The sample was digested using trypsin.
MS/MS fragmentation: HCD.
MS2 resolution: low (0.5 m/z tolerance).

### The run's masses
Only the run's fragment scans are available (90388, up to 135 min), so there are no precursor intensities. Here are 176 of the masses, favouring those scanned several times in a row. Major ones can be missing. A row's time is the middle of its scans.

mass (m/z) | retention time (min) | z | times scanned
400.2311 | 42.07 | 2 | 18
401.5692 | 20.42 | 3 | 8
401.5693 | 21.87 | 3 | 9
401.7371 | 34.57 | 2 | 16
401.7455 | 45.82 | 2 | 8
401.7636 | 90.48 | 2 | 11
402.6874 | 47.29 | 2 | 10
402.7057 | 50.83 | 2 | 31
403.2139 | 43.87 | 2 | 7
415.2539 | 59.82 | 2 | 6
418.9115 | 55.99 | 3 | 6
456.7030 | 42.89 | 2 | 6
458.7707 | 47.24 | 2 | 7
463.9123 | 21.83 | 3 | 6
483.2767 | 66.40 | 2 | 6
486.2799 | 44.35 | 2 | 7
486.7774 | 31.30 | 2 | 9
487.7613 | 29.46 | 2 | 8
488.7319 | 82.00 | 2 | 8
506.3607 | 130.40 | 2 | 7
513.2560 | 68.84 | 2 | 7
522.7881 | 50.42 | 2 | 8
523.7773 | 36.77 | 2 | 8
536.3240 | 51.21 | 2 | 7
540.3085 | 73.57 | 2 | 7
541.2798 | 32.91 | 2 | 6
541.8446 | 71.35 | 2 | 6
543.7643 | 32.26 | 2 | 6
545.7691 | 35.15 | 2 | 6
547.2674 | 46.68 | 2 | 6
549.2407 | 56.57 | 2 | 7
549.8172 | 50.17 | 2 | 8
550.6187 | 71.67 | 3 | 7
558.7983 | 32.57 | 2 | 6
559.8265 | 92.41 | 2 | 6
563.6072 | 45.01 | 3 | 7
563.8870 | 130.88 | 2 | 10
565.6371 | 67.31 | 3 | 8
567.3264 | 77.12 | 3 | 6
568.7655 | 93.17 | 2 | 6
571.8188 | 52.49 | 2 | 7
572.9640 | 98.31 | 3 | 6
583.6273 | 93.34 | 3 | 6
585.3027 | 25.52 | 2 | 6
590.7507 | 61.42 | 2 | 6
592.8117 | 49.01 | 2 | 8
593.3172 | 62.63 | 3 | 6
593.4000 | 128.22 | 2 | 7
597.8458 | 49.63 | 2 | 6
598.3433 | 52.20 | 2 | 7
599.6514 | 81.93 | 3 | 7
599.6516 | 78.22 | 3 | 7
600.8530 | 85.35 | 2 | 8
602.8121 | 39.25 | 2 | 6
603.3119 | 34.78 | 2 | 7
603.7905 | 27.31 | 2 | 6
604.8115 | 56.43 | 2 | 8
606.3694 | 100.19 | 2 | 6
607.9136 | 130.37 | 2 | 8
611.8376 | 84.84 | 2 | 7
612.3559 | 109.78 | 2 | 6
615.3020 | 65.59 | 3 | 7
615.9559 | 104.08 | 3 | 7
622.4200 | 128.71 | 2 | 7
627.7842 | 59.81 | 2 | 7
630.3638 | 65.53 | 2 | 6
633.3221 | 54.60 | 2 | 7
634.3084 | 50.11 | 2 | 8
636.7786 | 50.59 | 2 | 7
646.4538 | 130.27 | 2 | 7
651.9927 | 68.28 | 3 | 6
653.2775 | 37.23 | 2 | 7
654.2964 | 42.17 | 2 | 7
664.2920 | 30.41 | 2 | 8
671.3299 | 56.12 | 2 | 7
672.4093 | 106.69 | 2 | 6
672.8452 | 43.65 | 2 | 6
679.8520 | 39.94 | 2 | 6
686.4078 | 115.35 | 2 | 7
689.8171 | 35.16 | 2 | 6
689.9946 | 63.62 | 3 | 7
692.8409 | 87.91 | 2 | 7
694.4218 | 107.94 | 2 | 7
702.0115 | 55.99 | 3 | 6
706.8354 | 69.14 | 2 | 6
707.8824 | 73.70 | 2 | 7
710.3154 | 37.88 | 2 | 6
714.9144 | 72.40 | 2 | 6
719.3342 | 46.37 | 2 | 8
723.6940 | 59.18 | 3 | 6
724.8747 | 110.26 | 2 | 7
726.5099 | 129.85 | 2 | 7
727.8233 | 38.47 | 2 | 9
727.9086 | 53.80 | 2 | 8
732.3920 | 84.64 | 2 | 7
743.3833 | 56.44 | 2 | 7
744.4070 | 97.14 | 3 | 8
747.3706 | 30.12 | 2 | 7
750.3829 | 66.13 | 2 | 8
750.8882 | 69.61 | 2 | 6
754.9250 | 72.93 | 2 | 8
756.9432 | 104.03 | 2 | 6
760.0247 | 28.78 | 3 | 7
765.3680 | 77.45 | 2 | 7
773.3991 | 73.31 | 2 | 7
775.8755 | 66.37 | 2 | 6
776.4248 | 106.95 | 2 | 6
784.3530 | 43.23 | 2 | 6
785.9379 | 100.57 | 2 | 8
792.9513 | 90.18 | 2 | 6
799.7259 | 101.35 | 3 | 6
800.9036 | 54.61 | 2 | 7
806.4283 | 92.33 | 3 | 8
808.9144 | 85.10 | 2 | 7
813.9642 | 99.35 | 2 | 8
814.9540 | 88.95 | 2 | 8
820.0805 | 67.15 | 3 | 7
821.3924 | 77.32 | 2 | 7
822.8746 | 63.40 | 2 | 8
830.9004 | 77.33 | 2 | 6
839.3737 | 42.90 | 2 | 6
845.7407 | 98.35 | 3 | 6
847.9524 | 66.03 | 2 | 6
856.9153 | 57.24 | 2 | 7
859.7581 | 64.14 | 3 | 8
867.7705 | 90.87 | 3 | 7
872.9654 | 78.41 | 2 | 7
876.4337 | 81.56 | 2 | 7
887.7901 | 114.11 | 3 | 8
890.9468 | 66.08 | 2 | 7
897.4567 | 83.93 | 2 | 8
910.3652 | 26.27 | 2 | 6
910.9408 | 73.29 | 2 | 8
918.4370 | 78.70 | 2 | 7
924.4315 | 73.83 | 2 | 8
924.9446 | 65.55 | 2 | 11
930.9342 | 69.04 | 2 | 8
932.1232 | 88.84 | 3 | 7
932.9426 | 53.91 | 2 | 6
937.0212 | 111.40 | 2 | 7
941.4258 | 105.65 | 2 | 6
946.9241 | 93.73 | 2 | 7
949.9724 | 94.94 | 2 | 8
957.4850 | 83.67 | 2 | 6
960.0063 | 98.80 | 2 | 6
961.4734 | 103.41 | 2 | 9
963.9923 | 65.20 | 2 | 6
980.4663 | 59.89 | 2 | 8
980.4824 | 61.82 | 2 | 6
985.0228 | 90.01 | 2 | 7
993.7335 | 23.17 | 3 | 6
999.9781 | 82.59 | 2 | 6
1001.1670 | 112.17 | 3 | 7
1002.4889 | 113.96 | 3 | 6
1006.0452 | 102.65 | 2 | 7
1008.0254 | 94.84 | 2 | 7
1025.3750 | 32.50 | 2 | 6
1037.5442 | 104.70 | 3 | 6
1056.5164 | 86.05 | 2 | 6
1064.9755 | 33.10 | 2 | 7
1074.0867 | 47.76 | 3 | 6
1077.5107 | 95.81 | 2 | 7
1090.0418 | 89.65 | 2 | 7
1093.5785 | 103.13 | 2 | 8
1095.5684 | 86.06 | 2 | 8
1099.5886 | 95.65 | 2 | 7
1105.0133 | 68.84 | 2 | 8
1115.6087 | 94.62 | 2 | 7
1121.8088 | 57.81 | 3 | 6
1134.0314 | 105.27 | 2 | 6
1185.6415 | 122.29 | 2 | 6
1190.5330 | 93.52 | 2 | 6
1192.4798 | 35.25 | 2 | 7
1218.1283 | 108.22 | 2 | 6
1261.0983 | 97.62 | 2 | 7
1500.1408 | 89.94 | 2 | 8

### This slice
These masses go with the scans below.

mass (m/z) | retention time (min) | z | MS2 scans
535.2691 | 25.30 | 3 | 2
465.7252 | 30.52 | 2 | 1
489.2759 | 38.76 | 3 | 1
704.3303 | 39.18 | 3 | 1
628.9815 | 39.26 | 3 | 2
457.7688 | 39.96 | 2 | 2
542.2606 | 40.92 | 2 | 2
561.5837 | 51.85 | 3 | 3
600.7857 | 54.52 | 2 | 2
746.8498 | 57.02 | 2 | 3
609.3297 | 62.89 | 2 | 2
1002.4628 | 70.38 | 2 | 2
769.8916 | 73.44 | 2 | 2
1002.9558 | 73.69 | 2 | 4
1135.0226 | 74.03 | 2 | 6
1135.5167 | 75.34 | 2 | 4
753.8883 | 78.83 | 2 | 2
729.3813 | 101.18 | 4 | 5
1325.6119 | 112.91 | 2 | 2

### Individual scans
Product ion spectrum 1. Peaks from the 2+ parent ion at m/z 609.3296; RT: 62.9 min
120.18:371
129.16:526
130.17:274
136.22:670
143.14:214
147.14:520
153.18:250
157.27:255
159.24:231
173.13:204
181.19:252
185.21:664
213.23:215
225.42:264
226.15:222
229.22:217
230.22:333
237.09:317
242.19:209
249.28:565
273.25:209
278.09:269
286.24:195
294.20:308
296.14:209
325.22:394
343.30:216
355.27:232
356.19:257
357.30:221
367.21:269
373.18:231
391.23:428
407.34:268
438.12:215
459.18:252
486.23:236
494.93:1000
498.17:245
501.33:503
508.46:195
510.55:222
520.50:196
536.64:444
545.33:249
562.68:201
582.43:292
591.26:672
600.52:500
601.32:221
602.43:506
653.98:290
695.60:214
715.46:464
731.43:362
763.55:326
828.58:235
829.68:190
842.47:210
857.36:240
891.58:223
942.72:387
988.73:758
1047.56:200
Match: GATPQNIEIFK
Probability: 0.99
Alternatives: none found
Fragment ions:
120.18  Imm-F
129.16  b(2)
147.14  y(1)
230.22  b(3)
294.20  y(2)
325.22  y(5)^2
407.34  y(3)
494.93  y(8)^2
545.33  y(9)^2
600.52  prec-18^2
763.55  y(6)
891.58  y(7)
988.73  y(8)

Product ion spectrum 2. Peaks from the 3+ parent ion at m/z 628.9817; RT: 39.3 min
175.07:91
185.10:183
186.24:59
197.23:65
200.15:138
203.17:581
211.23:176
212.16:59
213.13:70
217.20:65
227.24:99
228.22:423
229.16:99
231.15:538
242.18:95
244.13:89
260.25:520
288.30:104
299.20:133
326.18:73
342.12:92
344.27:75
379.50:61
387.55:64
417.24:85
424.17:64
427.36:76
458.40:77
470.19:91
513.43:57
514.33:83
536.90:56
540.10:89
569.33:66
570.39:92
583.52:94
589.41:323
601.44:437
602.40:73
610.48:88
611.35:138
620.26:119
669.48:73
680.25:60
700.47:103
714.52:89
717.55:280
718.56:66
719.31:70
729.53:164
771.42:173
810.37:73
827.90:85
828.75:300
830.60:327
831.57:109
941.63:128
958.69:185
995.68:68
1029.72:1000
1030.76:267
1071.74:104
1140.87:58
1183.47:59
Match: TELNNNQDQVKPEDLK
Probability: 0.99
Alternatives: none found
Fragment ions:
203.17  a(2)
213.13  b(2)-18
231.15  b(2)
260.25  y(2)
326.18  b(3)-18
344.27  b(3)
458.40  b(4)
601.44  y(5)
602.40  y(5)+i
669.48  b(6)-17
714.52  y(12)^2
729.53  y(6)
771.42  y(13)^2
827.90  y(14)^2
1071.74  y(9)

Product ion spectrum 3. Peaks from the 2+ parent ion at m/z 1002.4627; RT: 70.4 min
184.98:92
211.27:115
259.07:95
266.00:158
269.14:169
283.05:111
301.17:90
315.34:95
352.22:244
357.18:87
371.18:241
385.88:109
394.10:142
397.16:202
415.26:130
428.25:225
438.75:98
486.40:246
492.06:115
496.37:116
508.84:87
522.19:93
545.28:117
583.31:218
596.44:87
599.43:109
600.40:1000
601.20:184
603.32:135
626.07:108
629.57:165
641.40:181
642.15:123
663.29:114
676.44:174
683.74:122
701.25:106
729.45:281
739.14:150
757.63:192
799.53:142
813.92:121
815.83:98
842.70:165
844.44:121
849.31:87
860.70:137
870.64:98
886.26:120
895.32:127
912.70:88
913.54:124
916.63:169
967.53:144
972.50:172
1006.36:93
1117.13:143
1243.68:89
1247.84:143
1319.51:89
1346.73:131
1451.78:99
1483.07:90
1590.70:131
Match: LNEGDEVEFEIEPGQNGK
Probability: 0.99
Alternatives: none found
Fragment ions:
211.27  b(2)-17
486.40  y(5)-17 or y(9)^2
600.40  y(6)
641.40  b(6)-17
729.45  y(7) or a(7)
757.63  b(7)
842.70  y(8)
1247.84  y(11)
1346.73  y(12)
1590.70  y(14)

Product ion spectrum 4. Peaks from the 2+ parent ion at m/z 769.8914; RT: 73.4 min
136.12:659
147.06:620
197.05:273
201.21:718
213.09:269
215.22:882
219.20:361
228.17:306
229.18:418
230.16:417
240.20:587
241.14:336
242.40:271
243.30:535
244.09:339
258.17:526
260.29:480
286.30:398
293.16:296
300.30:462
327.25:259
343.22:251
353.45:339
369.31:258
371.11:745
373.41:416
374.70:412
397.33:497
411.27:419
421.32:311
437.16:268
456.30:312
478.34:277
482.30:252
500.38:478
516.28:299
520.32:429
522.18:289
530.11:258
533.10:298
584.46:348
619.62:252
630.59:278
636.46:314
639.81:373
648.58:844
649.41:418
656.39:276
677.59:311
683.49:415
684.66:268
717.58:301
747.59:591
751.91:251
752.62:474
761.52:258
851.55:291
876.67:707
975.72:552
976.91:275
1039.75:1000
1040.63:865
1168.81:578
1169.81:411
Match: LEQEYEVQM(ox)ILK
Probability: 0.99
Alternatives: none found
Fragment ions:
136.12  Imm-Y
147.06  y(1)
215.22  a(2)
242.40  y(2)-18
243.30  b(2)
260.29  y(2)
343.22  a(3)
373.41  y(3)
374.70  y(6)^2
482.30  b(4)-18
500.38  b(4)
520.32  y(4)
630.59  y(5)-18
648.58  y(5)
649.41  y(5)+i
747.59  y(6)
876.67  y(7)
1039.75  y(8)
1168.81  y(9)
1169.81  y(9)+i

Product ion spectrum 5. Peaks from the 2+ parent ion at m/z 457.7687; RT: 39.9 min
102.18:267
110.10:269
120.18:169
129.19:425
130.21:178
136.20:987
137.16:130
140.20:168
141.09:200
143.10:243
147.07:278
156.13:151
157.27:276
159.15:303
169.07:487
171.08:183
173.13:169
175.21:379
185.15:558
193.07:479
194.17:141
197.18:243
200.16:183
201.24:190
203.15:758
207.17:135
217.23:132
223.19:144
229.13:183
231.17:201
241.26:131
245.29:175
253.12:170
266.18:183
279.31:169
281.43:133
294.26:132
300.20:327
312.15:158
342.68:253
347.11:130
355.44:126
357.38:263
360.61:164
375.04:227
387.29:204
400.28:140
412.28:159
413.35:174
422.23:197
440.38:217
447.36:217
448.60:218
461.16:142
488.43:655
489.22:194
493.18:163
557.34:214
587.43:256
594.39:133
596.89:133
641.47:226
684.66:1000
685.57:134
Match: TEPVTLVR
Probability: 0.85
Alternatives: none found
Fragment ions:
175.21  y(1)
203.15  a(2)
231.17  b(2)
300.20  a(3)
387.29  y(3)
488.43  y(4)
587.43  y(5)
641.47  b(6)
684.66  y(6)
685.57  y(6)+i

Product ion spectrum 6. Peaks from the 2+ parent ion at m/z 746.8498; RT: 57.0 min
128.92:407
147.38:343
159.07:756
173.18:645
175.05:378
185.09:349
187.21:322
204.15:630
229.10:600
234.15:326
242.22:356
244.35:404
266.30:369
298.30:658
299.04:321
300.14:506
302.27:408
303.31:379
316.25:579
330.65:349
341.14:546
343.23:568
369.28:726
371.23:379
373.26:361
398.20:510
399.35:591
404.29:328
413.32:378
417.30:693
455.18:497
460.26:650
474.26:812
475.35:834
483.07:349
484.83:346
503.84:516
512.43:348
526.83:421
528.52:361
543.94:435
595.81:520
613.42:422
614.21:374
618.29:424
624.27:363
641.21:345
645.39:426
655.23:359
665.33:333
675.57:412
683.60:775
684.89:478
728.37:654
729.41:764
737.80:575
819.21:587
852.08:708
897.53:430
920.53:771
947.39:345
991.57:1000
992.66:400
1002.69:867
Match: LSDWATNDDAGLSK
Probability: 0.99
Alternatives: none found
Fragment ions:
159.07  Imm-W
173.18  a(2)
234.15  y(2)
316.25  b(3)
404.29  y(4)
475.35  y(5)
737.80  prec-18^2
920.53  y(9)
991.57  y(10)
992.66  y(10)+i

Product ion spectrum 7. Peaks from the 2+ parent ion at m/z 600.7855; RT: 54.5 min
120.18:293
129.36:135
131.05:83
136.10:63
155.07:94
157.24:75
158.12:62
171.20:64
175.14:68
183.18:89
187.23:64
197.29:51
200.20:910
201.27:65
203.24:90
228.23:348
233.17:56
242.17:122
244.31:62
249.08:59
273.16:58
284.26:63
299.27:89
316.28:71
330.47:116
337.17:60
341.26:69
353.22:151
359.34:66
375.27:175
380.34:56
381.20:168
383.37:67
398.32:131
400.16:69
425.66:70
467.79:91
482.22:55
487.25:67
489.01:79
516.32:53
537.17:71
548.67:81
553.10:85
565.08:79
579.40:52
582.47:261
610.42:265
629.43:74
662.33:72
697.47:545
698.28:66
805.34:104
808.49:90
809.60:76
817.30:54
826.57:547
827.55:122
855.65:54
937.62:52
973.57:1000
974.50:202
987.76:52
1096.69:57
Match: NLFESGAGYSR
Probability: 0.99
Alternatives: none found
Fragment ions:
120.18  Imm-F
136.10  Imm-Y
157.24  y(1)-18
175.14  y(1)
200.20  a(2)
228.23  b(2)
244.31  y(2)-18
375.27  b(3)
482.22  y(4)
610.42  y(6)
697.47  y(7)
698.28  y(7)+i
808.49  y(8)-18
826.57  y(8)
827.55  y(8)+i
973.57  y(9)
974.50  y(9)+i

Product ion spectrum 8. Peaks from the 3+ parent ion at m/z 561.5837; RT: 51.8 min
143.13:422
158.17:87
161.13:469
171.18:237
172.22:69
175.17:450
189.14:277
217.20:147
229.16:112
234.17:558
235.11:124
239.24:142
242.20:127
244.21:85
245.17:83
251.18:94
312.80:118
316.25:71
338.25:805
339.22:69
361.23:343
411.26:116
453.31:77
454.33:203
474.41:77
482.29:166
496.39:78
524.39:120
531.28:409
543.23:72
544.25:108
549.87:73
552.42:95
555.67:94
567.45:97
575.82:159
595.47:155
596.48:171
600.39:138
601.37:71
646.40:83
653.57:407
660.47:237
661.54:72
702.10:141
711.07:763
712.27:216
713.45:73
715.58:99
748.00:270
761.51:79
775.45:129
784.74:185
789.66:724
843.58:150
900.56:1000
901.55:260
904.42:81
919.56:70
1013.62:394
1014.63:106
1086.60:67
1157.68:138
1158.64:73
Match: STAGDTHLGGADFDYR
Probability: 0.99
Alternatives: none found
Fragment ions:
158.17  y(1)-17
161.13  a(2)
171.18  b(2)-18
175.17  y(1)
189.14  b(2)
242.20  b(3)-18
338.25  y(2)
453.31  y(3)
555.67  prec-18^3
575.82  y(10)^2
600.39  y(4)
601.37  y(4)+i
715.58  y(5)
748.00  y(14)^2
789.66  y(15)-18^2
843.58  y(7)
900.56  y(8)
901.55  y(8)+i
1013.62  y(9)
1014.63  y(9)+i

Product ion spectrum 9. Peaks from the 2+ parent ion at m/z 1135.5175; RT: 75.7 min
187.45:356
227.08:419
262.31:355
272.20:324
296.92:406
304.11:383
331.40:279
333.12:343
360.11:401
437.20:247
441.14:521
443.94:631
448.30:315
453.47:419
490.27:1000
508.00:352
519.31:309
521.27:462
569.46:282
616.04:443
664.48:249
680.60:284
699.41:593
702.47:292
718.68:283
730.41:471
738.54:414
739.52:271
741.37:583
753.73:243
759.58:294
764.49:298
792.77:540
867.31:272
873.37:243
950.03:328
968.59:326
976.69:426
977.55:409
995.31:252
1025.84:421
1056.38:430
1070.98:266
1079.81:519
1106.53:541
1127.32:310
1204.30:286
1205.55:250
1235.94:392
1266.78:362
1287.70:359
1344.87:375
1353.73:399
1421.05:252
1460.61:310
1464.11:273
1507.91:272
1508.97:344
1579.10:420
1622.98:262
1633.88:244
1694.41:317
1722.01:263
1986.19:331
Match: YTIAQANSPLNEDN(deam)TFADER
Probability: 0.45
Alternatives: YTIAQAN(deam)SPLNEDNTFADER (0.05)
Fragment ions for the first candidate:
304.11  y(2)
360.11  b(3)-18
490.27  y(4)
702.47  y(12)-18^2
738.54  y(6)
968.59  y(8)
1508.97  y(13)
1622.98  y(14)
1633.88  b(15)

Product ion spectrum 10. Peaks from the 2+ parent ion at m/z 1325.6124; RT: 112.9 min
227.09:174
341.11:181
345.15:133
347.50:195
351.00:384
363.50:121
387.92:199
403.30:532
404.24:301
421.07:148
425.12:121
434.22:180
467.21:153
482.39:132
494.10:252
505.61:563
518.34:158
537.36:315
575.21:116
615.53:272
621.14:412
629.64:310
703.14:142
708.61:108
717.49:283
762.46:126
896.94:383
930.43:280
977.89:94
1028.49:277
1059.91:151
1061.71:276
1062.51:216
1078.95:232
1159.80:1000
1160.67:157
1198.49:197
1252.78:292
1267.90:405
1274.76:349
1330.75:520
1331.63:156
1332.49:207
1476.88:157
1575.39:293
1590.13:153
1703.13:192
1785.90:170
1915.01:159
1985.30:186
Match: EATGFDDPDILFGITPDEAAGDEVR
Probability: 0.90
Alternatives: none found
Fragment ions:
341.11  b(4)-18
403.30  y(3)
518.34  y(4)
575.21  y(5)
621.14  b(6)
717.49  y(7)
930.43  b(9)-18
1061.71  b(10)
1062.51  b(10)+i
1159.80  y(11)
1160.67  y(11)+i
1476.88  y(14)
1590.13  y(15)
1703.13  y(16)
1915.01  y(18)

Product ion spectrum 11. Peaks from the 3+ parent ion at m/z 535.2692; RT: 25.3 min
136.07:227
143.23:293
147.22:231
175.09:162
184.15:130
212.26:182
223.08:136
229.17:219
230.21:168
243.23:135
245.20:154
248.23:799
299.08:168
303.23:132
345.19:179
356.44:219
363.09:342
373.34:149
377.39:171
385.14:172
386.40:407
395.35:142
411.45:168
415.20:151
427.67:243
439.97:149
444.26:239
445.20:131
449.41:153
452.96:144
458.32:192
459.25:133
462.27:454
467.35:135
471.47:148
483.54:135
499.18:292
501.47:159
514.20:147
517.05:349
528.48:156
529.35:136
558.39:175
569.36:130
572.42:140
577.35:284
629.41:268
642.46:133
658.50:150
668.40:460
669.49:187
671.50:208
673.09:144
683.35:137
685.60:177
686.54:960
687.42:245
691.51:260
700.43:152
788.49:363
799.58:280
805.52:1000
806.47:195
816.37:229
Match: KVQTGDGINNDVDTK
Probability: 0.99
Alternatives: none found
Fragment ions:
147.22  y(1)
248.23  y(2)
356.44  b(3)
363.09  y(3)
462.27  y(4)
577.35  y(5)
629.41  b(6)
686.54  b(7)
687.42  b(7)+i
691.51  y(6)
799.58  b(8)
805.52  y(7)
806.47  y(7)+i

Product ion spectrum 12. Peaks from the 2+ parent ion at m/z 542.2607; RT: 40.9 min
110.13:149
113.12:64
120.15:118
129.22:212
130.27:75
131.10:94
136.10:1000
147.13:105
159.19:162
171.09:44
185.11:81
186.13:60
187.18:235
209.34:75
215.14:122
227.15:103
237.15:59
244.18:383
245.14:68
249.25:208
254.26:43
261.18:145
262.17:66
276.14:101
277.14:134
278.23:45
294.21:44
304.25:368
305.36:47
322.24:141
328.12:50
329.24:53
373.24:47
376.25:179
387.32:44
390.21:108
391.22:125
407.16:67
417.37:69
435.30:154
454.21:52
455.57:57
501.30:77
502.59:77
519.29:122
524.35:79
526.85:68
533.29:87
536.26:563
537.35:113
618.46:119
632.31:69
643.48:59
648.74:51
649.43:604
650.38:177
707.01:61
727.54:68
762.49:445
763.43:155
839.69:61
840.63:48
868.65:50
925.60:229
Match: GTYLIC(cam)DNK
Probability: 0.99
Alternatives: none found
Fragment ions:
129.22  y(1)-18
131.10  a(2)
136.10  Imm-Y
147.13  y(1)
159.19  b(2)
244.18  y(2)-17
261.18  y(2)
294.21  a(3)
304.25  b(3)-18
322.24  b(3)
376.25  y(3)
417.37  b(4)-18
435.30  b(4)
519.29  y(4)-17
533.29  prec-18^2
536.26  y(4)
537.35  y(4)+i
632.31  y(5)-17
649.43  y(5)
650.38  y(5)+i
762.49  y(6)
763.43  y(6)+i
925.60  y(7)

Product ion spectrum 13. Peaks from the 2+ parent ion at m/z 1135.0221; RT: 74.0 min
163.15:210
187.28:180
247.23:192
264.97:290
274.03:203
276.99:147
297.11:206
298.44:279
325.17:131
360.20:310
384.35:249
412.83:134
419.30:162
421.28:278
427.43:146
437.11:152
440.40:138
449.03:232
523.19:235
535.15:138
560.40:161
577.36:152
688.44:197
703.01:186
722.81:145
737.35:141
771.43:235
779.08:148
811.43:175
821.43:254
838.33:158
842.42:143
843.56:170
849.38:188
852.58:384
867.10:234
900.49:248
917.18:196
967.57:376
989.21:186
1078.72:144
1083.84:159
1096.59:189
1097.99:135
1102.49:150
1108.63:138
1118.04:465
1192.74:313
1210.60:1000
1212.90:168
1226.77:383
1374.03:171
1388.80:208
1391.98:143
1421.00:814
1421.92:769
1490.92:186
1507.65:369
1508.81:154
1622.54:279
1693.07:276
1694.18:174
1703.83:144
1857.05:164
Match: YTIAQANSPLNEDNTFADER
Probability: 0.99
Alternatives: none found
Fragment ions:
247.23  b(2)-18
360.20  b(3)-18
419.30  y(3)
421.28  a(4)
560.40  b(5)-17
577.36  b(5)
811.43  y(14)^2
821.43  a(8)
849.38  b(8)
852.58  y(7)
967.57  y(8)
1096.59  y(9)
1210.60  y(10)
1421.00  y(12)
1421.92  y(12)+i
1507.65  y(13)
1508.81  y(13)+i
1693.07  y(15)
1694.18  y(15)+i

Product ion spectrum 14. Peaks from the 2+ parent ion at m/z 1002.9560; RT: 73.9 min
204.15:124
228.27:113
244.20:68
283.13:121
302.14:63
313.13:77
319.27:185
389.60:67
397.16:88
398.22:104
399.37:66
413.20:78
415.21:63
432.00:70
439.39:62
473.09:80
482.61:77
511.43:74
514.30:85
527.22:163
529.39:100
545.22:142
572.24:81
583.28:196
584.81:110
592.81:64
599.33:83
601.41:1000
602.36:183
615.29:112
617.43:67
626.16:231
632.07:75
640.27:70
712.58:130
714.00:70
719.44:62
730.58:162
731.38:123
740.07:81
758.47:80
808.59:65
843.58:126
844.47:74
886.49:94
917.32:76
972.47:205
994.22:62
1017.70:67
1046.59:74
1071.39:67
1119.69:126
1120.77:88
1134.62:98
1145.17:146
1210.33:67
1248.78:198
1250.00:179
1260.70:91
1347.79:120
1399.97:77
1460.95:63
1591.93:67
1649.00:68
Match: LNEGDEVEFEIEPGQN(deam)GK
Probability: 0.98
Alternatives: none found
Fragment ions:
204.15  y(2)
228.27  b(2)
319.27  y(3)
397.16  b(4)-17
511.43  b(5)-18
529.39  b(5)
601.41  y(6)
602.36  y(6)+i
640.27  b(6)-18
730.58  y(7)
843.58  y(8)
844.47  y(8)+i
886.49  b(8)
972.47  y(9)
994.22  prec-18^2
1119.69  y(10)
1120.77  y(10)+i
1134.62  a(10)
1248.78  y(11)
1347.79  y(12)
1591.93  y(14)
1649.00  y(15)

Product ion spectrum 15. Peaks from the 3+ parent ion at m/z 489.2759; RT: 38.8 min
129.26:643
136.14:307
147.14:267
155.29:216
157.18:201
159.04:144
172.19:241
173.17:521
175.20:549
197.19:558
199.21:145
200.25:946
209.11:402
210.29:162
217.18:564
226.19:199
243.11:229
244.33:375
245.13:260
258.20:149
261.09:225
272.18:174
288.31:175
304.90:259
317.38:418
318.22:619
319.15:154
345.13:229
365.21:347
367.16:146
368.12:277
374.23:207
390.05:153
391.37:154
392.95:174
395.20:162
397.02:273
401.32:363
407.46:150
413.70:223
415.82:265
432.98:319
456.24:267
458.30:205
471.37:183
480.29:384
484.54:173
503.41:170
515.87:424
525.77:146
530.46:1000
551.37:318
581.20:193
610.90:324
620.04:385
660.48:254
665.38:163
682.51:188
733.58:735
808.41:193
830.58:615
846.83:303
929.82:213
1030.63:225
Match: NLHATVGDKEILR
Probability: 0.99
Alternatives: none found
Fragment ions:
157.18  y(1)-18
175.20  y(1)
200.25  a(2)
288.31  y(2)
365.21  b(3)
368.12  y(10)^3
401.32  y(3)
415.82  y(7)^2
515.87  y(9)^2
530.46  y(4)
551.37  y(10)^2
620.04  y(11)^2
808.41  b(8)
830.58  y(7)
1030.63  y(9)

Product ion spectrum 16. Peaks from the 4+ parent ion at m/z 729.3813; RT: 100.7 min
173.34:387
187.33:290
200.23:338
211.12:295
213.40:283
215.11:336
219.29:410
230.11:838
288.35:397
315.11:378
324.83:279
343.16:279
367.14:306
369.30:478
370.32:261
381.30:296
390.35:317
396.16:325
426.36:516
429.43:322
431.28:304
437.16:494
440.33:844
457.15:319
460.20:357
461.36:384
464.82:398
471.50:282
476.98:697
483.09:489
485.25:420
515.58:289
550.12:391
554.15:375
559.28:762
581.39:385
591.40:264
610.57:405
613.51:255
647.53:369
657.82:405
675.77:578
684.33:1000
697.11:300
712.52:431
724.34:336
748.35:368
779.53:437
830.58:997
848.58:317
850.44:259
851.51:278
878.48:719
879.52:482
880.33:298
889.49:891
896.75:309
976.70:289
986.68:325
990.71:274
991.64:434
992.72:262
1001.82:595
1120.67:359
Match: ADVQAKVAEIMGESADNFAALVAALNAKP
Probability: 0.85
Alternatives: none found
Fragment ions:
187.33  b(2)
315.11  y(3)
343.16  y(7)^2
429.43  y(4)
485.25  b(5)
613.51  y(6) or b(6)
684.33  y(7)
712.52  b(7)
851.51  y(17)^2
896.75  y(9)

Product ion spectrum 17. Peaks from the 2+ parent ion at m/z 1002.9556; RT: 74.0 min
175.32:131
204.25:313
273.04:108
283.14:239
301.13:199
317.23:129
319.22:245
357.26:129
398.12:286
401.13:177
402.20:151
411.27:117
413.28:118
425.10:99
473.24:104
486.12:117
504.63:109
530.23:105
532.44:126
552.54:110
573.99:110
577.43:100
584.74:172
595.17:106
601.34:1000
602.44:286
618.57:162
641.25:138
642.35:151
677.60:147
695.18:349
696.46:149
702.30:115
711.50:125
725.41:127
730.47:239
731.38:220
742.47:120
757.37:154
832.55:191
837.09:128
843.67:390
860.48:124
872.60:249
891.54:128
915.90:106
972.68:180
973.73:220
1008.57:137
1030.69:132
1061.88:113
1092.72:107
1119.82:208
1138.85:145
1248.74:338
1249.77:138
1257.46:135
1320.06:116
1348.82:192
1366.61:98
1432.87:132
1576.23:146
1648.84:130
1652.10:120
The same precursor as scan 14 and at about the same time. Shared peaks include scan 14's y(3), y(6), y(7), y(8), y(9), y(10), y(11) and y(15).
Match: LNEGDEVEFEIEPGQN(deam)GK
Probability: 0.98
Alternatives: none found
Fragment ions:
204.25  y(2)
301.13  y(3)-18
319.22  y(3)
357.26  b(3)
601.34  y(6)
602.44  y(6)+i
641.25  b(6)-17
730.47  y(7)
757.37  b(7)
843.67  y(8)
972.68  y(9)
1119.82  y(10)
1248.74  y(11)
1249.77  y(11)+i
1648.84  y(15)

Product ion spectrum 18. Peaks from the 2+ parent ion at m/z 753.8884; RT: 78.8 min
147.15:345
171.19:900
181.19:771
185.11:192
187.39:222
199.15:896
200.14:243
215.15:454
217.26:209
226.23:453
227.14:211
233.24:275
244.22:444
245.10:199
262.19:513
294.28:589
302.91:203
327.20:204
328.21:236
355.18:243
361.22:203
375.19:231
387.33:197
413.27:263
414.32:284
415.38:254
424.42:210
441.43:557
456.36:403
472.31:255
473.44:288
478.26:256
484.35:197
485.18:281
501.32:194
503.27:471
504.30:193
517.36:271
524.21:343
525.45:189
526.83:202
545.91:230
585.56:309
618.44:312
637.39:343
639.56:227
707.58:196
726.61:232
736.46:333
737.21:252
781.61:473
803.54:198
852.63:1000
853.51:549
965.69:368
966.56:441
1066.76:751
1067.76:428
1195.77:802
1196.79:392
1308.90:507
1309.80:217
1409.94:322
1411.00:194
Match: PTIETLAYDQIDK
Probability: 0.99
Alternatives: none found
Fragment ions:
147.15  y(1)
171.19  a(2)
181.19  b(2)-18
199.15  b(2)
262.19  y(2)
294.28  b(3)-18
375.19  y(3)
413.27  a(4)
441.43  b(4)
503.27  y(4)
504.30  y(4)+i
618.44  y(5)
726.61  b(7)
781.61  y(6)
852.63  y(7)
853.51  y(7)+i
965.69  y(8)
1066.76  y(9)
1067.76  y(9)+i
1195.77  y(10)
1196.79  y(10)+i
1308.90  y(11)
1309.80  y(11)+i
1409.94  y(12)
1411.00  y(12)+i

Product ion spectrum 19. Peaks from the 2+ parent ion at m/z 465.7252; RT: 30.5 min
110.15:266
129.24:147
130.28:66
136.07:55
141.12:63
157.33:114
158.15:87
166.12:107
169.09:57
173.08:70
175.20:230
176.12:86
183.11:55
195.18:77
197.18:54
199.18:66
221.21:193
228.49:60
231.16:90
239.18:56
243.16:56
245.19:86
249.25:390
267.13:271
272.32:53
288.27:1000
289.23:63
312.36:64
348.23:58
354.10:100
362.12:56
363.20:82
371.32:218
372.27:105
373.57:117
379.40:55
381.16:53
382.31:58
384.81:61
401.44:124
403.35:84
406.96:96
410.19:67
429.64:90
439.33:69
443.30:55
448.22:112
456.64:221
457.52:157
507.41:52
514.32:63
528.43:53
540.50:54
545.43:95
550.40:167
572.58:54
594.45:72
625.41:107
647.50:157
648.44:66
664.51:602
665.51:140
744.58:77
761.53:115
Match: EHNFDLR
Probability: 0.99
Alternatives: none found
Fragment ions:
110.15  Imm-H
175.20  y(1)
239.18  a(2)
249.25  b(2)-18
267.13  b(2)
288.27  y(2)
363.20  b(3)-18
381.16  b(3)
401.44  y(6)^2
403.35  y(3)
456.64  prec-18^2
528.43  b(4)
550.40  y(4)
664.51  y(5)
665.51  y(5)+i

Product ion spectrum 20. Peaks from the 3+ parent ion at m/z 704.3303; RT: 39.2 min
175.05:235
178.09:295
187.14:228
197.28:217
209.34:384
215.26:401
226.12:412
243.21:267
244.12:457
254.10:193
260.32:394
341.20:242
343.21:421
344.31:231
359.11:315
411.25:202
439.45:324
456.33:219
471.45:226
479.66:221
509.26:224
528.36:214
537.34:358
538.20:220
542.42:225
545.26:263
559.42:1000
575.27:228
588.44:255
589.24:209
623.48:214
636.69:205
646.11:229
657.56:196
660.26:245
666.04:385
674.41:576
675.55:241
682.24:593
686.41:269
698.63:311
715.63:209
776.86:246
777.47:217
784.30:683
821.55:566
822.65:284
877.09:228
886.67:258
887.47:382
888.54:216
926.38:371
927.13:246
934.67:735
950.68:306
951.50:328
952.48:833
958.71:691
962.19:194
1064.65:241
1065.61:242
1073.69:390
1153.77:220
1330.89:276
Match: DKDGEHVGTVDHFDGNQLK
Probability: 0.99
Alternatives: none found
Fragment ions:
226.12  b(2)-18
243.21  y(2)-17
244.12  b(2)
260.32  y(2)
359.11  b(3)
528.36  b(5)-17 or y(9)-18^2
537.34  y(9)^2
542.42  y(5)-17
545.26  b(5)
559.42  y(5)
623.48  y(17)^3
646.11  b(12)^2
666.04  y(12)^2
674.41  y(6)
675.55  y(6)+i
682.24  b(6)
698.63  prec-18^3
715.63  y(13)^2
776.86  b(14)^2
784.30  y(14)^2
821.55  y(7)
822.65  y(7)+i
877.09  y(16)^2
926.38  b(17)^2
934.67  y(17)^2
958.71  y(8)
1073.69  y(9)
1153.77  b(11)
1330.89  y(12)

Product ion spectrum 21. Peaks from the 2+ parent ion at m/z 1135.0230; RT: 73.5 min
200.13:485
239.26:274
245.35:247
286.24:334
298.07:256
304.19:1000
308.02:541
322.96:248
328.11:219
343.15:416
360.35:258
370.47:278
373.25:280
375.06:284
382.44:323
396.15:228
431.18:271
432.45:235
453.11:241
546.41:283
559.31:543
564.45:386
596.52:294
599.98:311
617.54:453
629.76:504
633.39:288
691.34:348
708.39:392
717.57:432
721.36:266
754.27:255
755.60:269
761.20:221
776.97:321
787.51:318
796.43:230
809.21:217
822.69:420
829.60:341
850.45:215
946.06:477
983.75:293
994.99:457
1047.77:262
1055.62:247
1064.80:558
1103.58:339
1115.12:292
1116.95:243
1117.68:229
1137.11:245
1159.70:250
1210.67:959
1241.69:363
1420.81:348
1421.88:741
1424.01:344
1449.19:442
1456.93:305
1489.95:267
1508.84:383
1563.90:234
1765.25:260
Match: YTIAQANSPLNEDNTFADER
Probability: 0.90
Alternatives: none found
Fragment ions:
304.19  y(2)
360.35  b(3)-18
431.18  b(4)-18
559.31  b(5)-18
721.36  y(6)-17
754.27  y(13)^2
1210.67  y(10)
1420.81  y(12)

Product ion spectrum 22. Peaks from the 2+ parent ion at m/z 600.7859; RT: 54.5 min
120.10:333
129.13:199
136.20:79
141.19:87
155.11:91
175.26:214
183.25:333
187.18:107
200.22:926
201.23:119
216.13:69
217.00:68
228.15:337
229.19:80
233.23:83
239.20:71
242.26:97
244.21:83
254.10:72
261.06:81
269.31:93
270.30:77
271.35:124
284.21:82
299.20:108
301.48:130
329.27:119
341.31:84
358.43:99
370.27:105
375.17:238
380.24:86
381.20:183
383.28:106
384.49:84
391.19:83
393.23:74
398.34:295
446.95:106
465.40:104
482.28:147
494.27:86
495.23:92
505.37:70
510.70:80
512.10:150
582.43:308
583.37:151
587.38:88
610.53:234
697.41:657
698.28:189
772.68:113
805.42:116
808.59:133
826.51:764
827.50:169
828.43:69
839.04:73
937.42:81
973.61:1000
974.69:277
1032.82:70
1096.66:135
The same precursor as scan 7 and at about the same time. The peaks in common include scan 7's b(2), b(3), y(1), y(4), y(6), y(7), y(8) and y(9).
Match: NLFESGAGYSR
Probability: 0.99
Alternatives: none found
Fragment ions:
120.10  Imm-F
136.20  Imm-Y
175.26  y(1)
200.22  a(2)
228.15  b(2)
244.21  y(2)-18
358.43  b(3)-17
375.17  b(3)
465.40  y(4)-17
482.28  y(4)
610.53  y(6)
697.41  y(7)
698.28  y(7)+i
826.51  y(8)
827.50  y(8)+i
973.61  y(9)
974.69  y(9)+i

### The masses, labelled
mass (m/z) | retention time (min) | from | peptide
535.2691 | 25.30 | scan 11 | KVQTGDGINNDVDTK
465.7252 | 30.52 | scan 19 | EHNFDLR
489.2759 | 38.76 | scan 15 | NLHATVGDKEILR
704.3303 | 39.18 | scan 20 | DKDGEHVGTVDHFDGNQLK
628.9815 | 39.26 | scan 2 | TELNNNQDQVKPEDLK
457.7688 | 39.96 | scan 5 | TEPVTLVR
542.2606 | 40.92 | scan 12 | GTYLIC(cam)DNK
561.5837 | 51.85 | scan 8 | STAGDTHLGGADFDYR
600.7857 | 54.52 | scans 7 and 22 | NLFESGAGYSR
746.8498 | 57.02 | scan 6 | LSDWATNDDAGLSK
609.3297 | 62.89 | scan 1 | GATPQNIEIFK
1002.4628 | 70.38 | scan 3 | LNEGDEVEFEIEPGQNGK
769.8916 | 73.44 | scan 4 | LEQEYEVQM(ox)ILK
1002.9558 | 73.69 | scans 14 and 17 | LNEGDEVEFEIEPGQN(deam)GK
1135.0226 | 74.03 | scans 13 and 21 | YTIAQANSPLNEDNTFADER
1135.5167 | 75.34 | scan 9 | YTIAQANSPLNEDN(deam)TFADER (only a guess)
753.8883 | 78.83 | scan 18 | PTIETLAYDQIDK
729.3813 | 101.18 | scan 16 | ADVQAKVAEIMGESADNFAALVAALNAKP
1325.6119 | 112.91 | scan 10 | EATGFDDPDILFGITPDEAAGDEVR